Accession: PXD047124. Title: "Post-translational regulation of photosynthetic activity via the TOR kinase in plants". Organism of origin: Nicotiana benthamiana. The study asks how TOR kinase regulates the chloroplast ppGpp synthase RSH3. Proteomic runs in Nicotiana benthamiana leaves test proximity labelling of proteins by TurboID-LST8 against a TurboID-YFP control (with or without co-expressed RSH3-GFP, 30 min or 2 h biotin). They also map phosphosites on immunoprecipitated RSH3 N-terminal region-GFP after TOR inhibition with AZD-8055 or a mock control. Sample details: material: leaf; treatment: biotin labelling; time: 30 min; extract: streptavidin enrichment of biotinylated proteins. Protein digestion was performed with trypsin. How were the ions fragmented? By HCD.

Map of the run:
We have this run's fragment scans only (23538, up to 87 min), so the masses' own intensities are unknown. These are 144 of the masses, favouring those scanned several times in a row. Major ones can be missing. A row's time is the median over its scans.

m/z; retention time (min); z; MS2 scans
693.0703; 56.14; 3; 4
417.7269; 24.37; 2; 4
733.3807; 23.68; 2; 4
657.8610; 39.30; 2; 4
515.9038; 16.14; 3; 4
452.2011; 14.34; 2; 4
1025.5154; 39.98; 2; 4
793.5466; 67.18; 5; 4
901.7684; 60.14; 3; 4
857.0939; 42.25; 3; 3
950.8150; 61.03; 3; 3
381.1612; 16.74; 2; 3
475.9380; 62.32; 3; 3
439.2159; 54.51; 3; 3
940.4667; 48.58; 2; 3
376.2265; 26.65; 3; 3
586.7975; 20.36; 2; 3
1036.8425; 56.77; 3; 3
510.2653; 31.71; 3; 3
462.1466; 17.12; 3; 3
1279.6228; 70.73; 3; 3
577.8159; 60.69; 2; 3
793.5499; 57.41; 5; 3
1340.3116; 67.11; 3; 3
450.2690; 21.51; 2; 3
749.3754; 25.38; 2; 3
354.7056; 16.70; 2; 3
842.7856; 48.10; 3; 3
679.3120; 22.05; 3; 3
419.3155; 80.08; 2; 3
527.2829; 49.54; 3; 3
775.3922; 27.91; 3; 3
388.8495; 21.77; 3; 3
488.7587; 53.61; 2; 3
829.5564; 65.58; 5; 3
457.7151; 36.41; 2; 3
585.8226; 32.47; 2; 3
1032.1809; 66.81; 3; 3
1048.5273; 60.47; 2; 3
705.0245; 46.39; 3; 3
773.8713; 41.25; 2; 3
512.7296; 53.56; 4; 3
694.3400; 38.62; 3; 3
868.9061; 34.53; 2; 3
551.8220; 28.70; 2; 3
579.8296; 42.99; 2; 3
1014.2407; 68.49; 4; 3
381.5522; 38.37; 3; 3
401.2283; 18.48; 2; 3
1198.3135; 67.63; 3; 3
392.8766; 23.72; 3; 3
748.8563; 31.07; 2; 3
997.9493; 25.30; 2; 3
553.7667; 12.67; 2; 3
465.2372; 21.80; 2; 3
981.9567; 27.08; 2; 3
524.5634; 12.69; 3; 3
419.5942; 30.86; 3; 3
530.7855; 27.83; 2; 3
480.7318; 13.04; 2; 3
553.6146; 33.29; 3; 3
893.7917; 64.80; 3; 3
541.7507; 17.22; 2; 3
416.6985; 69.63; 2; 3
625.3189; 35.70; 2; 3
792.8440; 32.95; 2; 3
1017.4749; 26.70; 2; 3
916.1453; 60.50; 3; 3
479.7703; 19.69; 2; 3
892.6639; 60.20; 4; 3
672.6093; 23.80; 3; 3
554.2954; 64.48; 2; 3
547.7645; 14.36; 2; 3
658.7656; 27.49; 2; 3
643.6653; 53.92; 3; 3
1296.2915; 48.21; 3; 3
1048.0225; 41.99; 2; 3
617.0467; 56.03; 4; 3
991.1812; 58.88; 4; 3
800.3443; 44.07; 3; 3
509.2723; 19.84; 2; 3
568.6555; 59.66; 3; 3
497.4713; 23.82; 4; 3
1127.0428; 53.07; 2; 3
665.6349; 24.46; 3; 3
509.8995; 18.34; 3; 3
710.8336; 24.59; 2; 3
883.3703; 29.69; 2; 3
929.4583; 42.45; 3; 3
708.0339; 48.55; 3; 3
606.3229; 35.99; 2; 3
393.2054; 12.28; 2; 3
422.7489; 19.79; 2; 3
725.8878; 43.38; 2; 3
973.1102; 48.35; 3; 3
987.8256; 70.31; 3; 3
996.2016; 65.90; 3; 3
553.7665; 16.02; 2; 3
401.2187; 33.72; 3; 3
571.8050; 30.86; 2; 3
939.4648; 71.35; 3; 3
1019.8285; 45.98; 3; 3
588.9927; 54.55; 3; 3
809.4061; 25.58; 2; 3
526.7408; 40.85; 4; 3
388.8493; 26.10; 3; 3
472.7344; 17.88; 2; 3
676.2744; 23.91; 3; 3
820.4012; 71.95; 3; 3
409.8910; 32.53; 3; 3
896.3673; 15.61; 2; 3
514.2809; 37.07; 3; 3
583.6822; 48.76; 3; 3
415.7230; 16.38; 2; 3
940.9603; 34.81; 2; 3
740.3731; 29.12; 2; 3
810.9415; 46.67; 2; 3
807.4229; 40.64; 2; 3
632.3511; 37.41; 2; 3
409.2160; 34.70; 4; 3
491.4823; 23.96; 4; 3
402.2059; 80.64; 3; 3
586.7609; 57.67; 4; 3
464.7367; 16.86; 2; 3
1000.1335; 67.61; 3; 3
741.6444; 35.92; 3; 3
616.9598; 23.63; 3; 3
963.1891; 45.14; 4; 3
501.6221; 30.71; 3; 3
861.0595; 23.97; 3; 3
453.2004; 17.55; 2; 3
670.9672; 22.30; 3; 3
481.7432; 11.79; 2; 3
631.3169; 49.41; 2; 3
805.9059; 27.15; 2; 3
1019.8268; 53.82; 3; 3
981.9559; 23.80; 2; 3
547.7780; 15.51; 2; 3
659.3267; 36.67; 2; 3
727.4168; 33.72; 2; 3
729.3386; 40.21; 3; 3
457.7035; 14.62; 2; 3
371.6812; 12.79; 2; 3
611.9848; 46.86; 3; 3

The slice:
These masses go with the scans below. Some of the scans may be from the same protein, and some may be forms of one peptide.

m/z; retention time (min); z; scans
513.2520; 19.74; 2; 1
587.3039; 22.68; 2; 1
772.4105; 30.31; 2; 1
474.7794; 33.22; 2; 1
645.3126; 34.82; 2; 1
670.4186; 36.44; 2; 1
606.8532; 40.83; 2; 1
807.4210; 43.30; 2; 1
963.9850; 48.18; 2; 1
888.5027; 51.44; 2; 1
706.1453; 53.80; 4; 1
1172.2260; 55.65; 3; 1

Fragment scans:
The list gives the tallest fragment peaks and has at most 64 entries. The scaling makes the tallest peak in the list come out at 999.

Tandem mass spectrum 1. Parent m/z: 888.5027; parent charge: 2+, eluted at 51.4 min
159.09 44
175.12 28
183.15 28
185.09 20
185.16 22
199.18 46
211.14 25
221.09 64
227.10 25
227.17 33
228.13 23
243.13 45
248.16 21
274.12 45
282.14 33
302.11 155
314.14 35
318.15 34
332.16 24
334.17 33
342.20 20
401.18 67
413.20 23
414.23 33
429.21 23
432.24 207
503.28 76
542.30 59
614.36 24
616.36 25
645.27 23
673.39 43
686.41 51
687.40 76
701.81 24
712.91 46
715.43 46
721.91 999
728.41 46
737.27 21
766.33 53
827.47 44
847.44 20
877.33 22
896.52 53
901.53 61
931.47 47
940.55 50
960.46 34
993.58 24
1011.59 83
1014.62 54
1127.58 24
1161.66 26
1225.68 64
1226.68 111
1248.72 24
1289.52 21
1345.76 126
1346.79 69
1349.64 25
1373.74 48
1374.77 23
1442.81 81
Peak labels:
248.16	y2 +TK
432.24	y4 +PS
503.28	y5 +A
616.36	y6 +L
715.43	y7 +V
901.53	y9 +SV
1014.62	y10 +L
1248.72	y12 +SF
1345.76	y13 +P
673.39	y13^2
1442.81	y14 +P
721.91	y14^2
221.09	b2 +YG
334.17	b3 +L
414.23	y4-H2O
712.91	y14-H2O^2
183.15	internal LP-CO
185.09	internal PS
211.14	internal LP
282.14	internal PPS
332.16	internal PSF
429.21	internal PPSF
542.30	internal PPSFL
Rank 1: YGLPPSFLSVVLAPSTK, probability 99%
From: V-type proton ATPase subunit C (LOC104234953, A0A1U7XB84, Nicotiana sylvestris)

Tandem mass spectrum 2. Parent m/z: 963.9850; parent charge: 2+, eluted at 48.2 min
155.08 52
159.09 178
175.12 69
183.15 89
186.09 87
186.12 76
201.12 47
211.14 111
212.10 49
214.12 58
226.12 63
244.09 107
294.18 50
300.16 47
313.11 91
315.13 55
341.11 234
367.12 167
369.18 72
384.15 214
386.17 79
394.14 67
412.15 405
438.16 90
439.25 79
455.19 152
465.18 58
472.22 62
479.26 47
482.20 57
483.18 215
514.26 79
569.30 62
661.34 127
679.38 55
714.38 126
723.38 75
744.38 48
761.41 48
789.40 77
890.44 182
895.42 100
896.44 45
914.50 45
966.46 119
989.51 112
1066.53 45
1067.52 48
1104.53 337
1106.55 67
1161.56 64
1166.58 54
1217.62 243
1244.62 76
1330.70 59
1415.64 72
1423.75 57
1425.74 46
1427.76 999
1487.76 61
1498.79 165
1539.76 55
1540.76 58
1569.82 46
Peak labels:
294.18	y2 +FK
514.26	y4 +GY
661.34	y5 +F
789.40	y6 +Q
890.44	y7 +T
989.51	y8 +V
1104.53	y9 +D
1217.62	y10 +I
1330.70	y11 +L
1427.76	y12 +P
714.38	y12^2
1498.79	y13 +A
1569.82	y14 +A
186.09	b2 +AN
341.11	b4-NH3
412.15	b5-NH3
482.20	b6-H2O
483.18	b6-NH3
183.15	internal PL-CO
201.12	internal VT
211.14	internal PL
244.09	internal N(+0.98)GA
315.13	internal N(+0.98)GAA
439.25	internal PLID
Rank 1: ANN(+0.98)GAAPLIDVTQFGYFK, probability 85%; or AN(+0.98)NGAAPLIDVTQFGYFK, probability 10%
Localization is not certain.
From: 60S ribosomal protein L27a-3-like (LOC104211183, A0A1U7UWD7, Nicotiana sylvestris)

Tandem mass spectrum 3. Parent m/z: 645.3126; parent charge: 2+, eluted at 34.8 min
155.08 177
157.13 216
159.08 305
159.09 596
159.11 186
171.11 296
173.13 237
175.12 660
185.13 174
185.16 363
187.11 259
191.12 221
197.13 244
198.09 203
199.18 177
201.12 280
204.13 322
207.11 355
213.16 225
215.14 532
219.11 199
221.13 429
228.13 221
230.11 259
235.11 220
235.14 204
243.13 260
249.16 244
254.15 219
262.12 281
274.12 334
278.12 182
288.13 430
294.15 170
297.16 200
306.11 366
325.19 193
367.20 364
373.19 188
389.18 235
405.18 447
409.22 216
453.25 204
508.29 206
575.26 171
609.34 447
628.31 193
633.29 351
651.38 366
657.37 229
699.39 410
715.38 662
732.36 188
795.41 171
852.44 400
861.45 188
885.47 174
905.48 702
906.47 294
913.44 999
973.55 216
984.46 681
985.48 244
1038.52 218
Peak labels:
204.13	y2 +GK
367.20	y3 +Y
913.44	y8
159.08	b2 +AS
187.11	y2-NH3
288.13	b3-H2O
Rank 1: ASFAGDLNFYGK, probability 99%
From: methylmalonate-semialdehyde dehydrogenase (CoA acylating) (LOC104230654, A0A1U7X5R5, Nicotiana sylvestris)

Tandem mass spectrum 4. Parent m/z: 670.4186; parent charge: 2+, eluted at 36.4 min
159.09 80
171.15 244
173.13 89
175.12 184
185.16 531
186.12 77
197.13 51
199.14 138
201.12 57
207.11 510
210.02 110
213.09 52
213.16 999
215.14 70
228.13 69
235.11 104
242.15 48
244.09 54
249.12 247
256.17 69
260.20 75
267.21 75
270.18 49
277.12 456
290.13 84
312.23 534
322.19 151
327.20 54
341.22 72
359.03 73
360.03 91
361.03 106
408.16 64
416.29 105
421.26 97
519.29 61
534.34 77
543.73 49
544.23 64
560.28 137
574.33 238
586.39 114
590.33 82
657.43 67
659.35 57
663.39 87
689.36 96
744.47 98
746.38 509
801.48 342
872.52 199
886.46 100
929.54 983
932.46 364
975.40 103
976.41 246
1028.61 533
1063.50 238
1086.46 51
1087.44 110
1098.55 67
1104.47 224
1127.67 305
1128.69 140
Peak labels:
260.20	y2 +LK
416.29	y4 +GV
586.39	y6 +GL
657.43	y7 +A
744.47	y8 +S
801.48	y9 +G
872.52	y10 +A
929.54	y11 +G
1028.61	y12 +V
1127.67	y13 +V
213.16	b2 +IV
312.23	b3 +V
185.16	a2
171.15	internal VV-CO
199.14	internal VV
228.13	internal VGA
242.15	internal AGL
256.17	internal VVG
270.18	internal LGV
327.20	internal VVGA
Rank 1: IVVVGAGSAGLGVLK, probability 99%
From: Malic enzyme (LOC104242848, A0A1U7XW71, Nicotiana sylvestris)
Apparently also in the isolation window: FEMWGDGLQTR, charge 2, m/z 670.31; its peaks: y1 175.12, b2 277.12, b3 408.16, y5 574.33, y6 689.36, y7 746.38, y8 932.46, y9 1063.50

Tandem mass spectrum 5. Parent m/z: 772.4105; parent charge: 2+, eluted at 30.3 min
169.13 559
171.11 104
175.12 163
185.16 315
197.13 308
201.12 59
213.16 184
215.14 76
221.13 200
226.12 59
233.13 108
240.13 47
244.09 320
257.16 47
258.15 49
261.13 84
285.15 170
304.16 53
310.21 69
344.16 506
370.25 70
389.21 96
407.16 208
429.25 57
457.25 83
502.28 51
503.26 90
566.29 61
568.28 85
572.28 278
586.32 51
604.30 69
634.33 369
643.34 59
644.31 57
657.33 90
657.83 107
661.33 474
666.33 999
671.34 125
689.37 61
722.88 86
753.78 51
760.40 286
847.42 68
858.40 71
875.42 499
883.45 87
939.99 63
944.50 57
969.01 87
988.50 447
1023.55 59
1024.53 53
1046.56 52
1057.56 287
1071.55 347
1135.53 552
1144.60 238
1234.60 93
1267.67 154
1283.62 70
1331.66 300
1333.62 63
Peak labels:
389.21	y3 +NQK
503.26	y4 +N
604.30	y5 +T
661.33	y6 +G
760.40	y7 +V
875.42	y8 +D
988.50	y9 +L
1135.53	y10 +M(+15.99)
568.28	y10^2
1234.60	y11 +V
1331.66	y12 +P
666.33	y12^2
722.88	y13^2 +L
213.16	b2 +VL
310.21	b3 +P
257.16	y2-H2O
258.15	y2-NH3
644.31	y6-NH3
858.40	y8-NH3
1071.55	y10-CH4SO
1267.67	y12-CH4SO
634.33	y12-CH4SO^2
657.33	y12-H2O^2
657.83	y12-NH3^2
1023.55	b10-H2O
185.16	a2
169.13	internal PV-CO
197.13	internal PV
233.13	internal M(+15.99)L-CO
261.13	internal M(+15.99)L
344.16	internal PVM(+15.99)
572.28	internal PVM(+15.99)LD
671.34	internal PVM(+15.99)LDV
Rank 1: VLPVM(+15.99)LDVGTNNQK, probability 99%
From: Malic enzyme (LOC104242848, A0A1U7XW71, Nicotiana sylvestris)

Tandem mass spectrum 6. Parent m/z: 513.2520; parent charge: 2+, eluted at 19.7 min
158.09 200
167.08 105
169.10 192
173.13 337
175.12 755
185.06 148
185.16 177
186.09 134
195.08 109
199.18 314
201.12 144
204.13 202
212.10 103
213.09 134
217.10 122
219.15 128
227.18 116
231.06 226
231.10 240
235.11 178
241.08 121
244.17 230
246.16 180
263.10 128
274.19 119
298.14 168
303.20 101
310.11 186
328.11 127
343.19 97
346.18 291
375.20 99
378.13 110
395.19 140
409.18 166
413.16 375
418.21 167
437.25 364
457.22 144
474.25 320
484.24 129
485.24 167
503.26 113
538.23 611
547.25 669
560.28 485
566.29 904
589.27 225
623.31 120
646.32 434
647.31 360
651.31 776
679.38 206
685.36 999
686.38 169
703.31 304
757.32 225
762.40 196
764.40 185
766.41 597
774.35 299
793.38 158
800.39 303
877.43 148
Peak labels:
175.12	y1 +R
274.19	y2 +V
437.25	y3 +Y
566.29	y4 +E
679.38	y5 +I
766.41	y6 +S
158.09	y1-NH3
241.08	b2-H2O
328.11	b3-H2O
231.10	a2
Rank 1: EESIEYVR selected as M+1, probability 99%
From: Malic enzyme (LOC104242848, A0A1U7XW71, Nicotiana sylvestris)

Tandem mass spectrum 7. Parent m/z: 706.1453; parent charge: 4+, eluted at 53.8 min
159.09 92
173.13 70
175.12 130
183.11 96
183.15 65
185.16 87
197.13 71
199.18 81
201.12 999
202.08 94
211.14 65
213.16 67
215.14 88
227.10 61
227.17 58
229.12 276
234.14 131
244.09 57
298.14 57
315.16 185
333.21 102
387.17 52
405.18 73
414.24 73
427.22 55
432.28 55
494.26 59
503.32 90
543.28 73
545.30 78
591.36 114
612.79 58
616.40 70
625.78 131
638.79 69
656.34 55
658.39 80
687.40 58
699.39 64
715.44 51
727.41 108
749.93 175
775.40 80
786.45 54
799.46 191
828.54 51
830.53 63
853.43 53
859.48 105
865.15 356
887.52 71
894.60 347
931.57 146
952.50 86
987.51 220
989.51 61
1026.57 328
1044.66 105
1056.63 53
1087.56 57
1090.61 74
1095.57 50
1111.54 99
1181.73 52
Peak labels:
234.14	y2 +SK
333.21	y3 +V
432.28	y4 +V
503.32	y5 +A
616.40	y6 +L
830.53	y8 +TL
931.57	y9 +T
1044.66	y10 +L
1181.73	y11 +H
591.36	y11^2
699.39	y13^2 +SE
749.93	y14^2 +T
799.46	y15^2 +V
1026.57	y19^2
1090.61	y20^2 +K
727.41	y20^3
865.15	y24^3
229.12	b2 +DL
543.28	b5 +SNL
1111.54	b10
298.14	b3-H2O
987.51	b18-H2O^2
201.12	a2
185.16	internal LV-CO
197.13	internal LT-H2O
199.18	internal LL-CO
202.08	internal SN
213.16	internal LV
215.14	internal LT
227.10	internal PE
227.17	internal LL
315.16	internal LSN
414.24	internal SNLV
Rank 1: DLSNLVKPEDIVTSEHLTTLLAVVSK, probability 99%
From: V-type proton ATPase subunit C (LOC104234953, A0A1U7XB84, Nicotiana sylvestris)

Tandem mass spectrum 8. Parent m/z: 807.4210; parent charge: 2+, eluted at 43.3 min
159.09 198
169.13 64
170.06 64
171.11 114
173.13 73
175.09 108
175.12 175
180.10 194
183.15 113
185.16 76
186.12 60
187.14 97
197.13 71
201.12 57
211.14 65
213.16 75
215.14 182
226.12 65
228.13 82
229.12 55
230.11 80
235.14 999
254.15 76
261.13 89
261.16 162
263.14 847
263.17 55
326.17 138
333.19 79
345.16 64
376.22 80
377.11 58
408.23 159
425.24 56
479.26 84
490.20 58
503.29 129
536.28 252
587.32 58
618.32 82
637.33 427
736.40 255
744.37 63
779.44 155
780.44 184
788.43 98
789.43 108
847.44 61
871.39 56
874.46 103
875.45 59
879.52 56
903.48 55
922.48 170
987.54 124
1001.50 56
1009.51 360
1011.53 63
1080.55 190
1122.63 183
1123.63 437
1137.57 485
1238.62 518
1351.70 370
Peak labels:
261.16	y2 +NK
408.23	y3 +F
479.26	y4 +A
536.28	y5 +G
637.33	y6 +T
736.40	y7 +V
922.48	y8 +W
1009.51	y9 +S
1080.55	y10 +A
1137.57	y11 +G
1238.62	y12 +T
1351.70	y13 +L
263.14	b2 +YV
376.22	b3 +L
587.32	b6-H2O
235.14	a2
173.13	internal VT-CO
185.16	internal VL-CO
187.14	internal LT-CO
197.13	internal LT-H2O
201.12	internal VT
213.16	internal VL
215.14	internal LT
230.11	internal TGA
345.16	internal ASW
159.09	immonium W
Rank 1: YVLTGASWVTGAFNK, probability 99%
From: Uncharacterized protein LOC104217549 (LOC104217549, A0A1U7VIF3, Nicotiana sylvestris)

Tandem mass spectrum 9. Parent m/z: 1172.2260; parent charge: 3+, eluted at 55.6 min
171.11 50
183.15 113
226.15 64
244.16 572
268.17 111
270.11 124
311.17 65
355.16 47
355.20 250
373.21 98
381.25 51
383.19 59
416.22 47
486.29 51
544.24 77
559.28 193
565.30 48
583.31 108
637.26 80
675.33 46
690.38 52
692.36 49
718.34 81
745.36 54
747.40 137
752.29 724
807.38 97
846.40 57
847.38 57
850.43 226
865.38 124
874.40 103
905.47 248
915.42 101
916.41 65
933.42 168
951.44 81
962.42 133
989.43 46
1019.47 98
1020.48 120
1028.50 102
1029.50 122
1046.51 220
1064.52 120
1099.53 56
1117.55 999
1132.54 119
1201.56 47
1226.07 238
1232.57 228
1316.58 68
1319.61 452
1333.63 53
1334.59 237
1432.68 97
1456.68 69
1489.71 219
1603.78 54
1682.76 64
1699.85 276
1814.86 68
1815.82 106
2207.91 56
Peak labels:
244.16	y2 +PK
373.21	y3 +E
486.29	y4 +I
690.38	y6 +GF
747.40	y7 +G
905.47	y9 +GT
1020.48	y10 +D
1117.55	y11 +P
559.28	y11^2
1232.57	y12 +D
1319.61	y13 +S
1432.68	y14 +L
1489.71	y15 +G
745.36	y15^2
1699.85	y17 +PL
850.43	y17^2
1814.86	y18 +D
1226.07	y24^2
416.22	b4
692.36	b6 +YL
807.38	b7 +D
951.44	b9 +GS
1064.52	b10 +L
1333.63	b13 +PGD
1815.82	b17
226.15	y2-H2O
355.20	y3-H2O
1099.53	y11-H2O
311.17	b3-H2O
675.33	b6-NH3
846.40	b8-H2O
847.38	b8-NH3
933.42	b9-H2O
1046.51	b10-H2O
1201.56	b12-NH3
1316.58	b13-NH3
1682.76	b16-H2O
171.11	internal LG
268.17	internal LPG
270.11	internal PGD
381.25	internal PLGL
383.19	internal LPGD
583.31	internal PLGLSD
637.26	internal PGDYGF
Rank 1: QSLSYLDGSLPGDYGFDPLGLSDPDGTGGFIEPK, probability 75%

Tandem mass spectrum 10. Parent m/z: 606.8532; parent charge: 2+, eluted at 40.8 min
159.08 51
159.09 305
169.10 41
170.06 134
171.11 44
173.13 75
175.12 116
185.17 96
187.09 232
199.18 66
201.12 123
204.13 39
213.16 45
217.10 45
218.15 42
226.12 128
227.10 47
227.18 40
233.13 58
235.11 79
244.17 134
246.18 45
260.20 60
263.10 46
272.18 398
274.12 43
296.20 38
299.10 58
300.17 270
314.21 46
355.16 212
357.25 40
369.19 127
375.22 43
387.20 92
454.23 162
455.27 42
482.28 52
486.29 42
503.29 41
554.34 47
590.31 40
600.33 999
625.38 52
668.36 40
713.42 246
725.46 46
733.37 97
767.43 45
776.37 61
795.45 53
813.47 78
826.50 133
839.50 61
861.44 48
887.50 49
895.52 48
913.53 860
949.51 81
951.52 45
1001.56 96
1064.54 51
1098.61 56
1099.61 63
Peak labels:
246.18	y2 +VK
375.22	y3 +E
503.29	y4 +Q
600.33	y5 +P
713.42	y6 +L
826.50	y7 +L
913.53	y8 +S
1099.61	y9 +W
300.17	b2 +LW
387.20	b3 +S
895.52	y8-H2O
369.19	b3-H2O
482.28	b4-H2O
949.51	b8-H2O
272.18	a2
173.13	internal SL-CO
199.18	internal LL-CO
201.12	internal SL
226.12	internal PQ
227.18	internal LL
274.12	internal WS
296.20	internal SLL-H2O
314.21	internal SLL
355.16	internal PQE
454.23	internal PQEV
159.09	immonium W
Rank 1: LWSLLPQEVK, probability 99%
From: 60S ribosomal protein L27a-3-like (LOC104211183, A0A1U7UWD7, Nicotiana sylvestris)

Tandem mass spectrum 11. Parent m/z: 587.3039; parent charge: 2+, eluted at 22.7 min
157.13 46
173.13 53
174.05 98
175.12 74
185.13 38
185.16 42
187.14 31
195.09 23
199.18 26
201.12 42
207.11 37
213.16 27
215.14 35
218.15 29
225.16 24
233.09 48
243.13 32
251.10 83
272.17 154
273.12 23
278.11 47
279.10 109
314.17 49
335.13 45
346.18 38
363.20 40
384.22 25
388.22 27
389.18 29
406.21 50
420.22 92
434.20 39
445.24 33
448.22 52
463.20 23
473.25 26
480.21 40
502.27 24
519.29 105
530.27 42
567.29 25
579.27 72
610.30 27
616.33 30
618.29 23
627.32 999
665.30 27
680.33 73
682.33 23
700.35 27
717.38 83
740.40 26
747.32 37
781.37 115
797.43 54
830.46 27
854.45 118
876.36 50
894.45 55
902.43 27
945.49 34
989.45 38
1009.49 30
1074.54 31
Peak labels:
175.12	y1 +R
473.25	y5
530.27	y6 +G
627.32	y7 +P
314.17	y7^2
740.40	y8 +I
797.43	y9 +G
854.45	y10 +G
1074.54	y12 +GY
434.20	b5
610.30	y7-NH3
406.21	a5
278.11	internal GYG
335.13	internal GYGG
Rank 1: VGYGGIPGPSGGR, probability 99%
From: Ras-related protein RABB1c-like (LOC104219529, A0A1U7W1L1, Nicotiana sylvestris)

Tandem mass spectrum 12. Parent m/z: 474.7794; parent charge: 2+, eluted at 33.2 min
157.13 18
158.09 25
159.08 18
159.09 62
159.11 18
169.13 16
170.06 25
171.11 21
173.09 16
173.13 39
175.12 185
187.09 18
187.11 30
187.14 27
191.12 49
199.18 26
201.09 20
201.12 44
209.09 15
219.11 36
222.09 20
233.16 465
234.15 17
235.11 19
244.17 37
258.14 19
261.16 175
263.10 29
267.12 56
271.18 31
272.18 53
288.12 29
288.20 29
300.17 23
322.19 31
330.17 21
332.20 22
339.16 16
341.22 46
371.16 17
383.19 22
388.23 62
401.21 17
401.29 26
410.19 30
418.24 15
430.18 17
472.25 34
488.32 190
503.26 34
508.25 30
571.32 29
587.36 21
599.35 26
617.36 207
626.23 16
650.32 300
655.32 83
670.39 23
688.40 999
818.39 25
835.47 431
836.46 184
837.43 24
Peak labels:
175.12	y1 +R
288.20	y2 +L
401.29	y3 +I
488.32	y4 +S
617.36	y5 +E
688.40	y6 +A
835.47	y7 +F
418.24	y7^2
261.16	b2 +IF
332.20	b3 +A
158.09	y1-NH3
271.18	y2-NH3
599.35	y5-H2O
670.39	y6-H2O
233.16	a2
173.09	internal AE-CO
173.13	internal SI-CO
191.12	internal FA-CO
201.09	internal AE
201.12	internal SI
219.11	internal FA
288.12	internal AES
330.17	internal ESI
Rank 1: IFAESILR, probability 99%
From: V-type proton ATPase subunit C (LOC104234953, A0A1U7XB84, Nicotiana sylvestris)

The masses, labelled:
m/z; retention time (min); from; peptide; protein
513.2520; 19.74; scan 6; EESIEYVR selected as M+1; Malic enzyme (A0A1U7XW71)
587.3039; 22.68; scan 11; VGYGGIPGPSGGR; Ras-related protein RABB1c-like (A0A1U7W1L1)
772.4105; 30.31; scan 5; VLPVM(+15.99)LDVGTNNQK; Malic enzyme (A0A1U7XW71)
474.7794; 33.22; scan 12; IFAESILR; V-type proton ATPase subunit C (A0A1U7XB84)
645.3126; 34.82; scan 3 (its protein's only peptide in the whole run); ASFAGDLNFYGK; methylmalonate-semialdehyde dehydrogenase (CoA acylating) (A0A1U7X5R5) (rests on one peptide)
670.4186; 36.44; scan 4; IVVVGAGSAGLGVLK; Malic enzyme (A0A1U7XW71)
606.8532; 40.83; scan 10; LWSLLPQEVK; 60S ribosomal protein L27a-3-like (A0A1U7UWD7)
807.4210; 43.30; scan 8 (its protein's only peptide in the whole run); YVLTGASWVTGAFNK; Uncharacterized protein LOC104217549 (A0A1U7VIF3) (rests on one peptide)
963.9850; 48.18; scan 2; ANN(+0.98)GAAPLIDVTQFGYFK (site uncertain); 60S ribosomal protein L27a-3-like (A0A1U7UWD7)
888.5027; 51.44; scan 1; YGLPPSFLSVVLAPSTK; V-type proton ATPase subunit C (A0A1U7XB84)
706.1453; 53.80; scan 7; DLSNLVKPEDIVTSEHLTTLLAVVSK; V-type proton ATPase subunit C (A0A1U7XB84)
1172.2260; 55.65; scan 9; QSLSYLDGSLPGDYGFDPLGLSDPDGTGGFIEPK (uncertain); -

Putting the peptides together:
- Scans 1, 7 and 12: 3 peptides of V-type proton ATPase subunit C (LOC104234953, A0A1U7XB84, Nicotiana sylvestris). These scans cover residues 167-192 and 303-327 of its 376 residues.
- Scans 2 and 10: 2 peptides of 60S ribosomal protein L27a-3-like (LOC104211183, A0A1U7UWD7, Nicotiana sylvestris). These scans cover residues 78-87 and 92-109 of its 148 residues.
- Scans 4, 5 and 6: 3 peptides of Malic enzyme (LOC104242848, A0A1U7XW71, Nicotiana sylvestris). These scans cover residues 215-228, 326-340 and 580-587 of its 601 residues.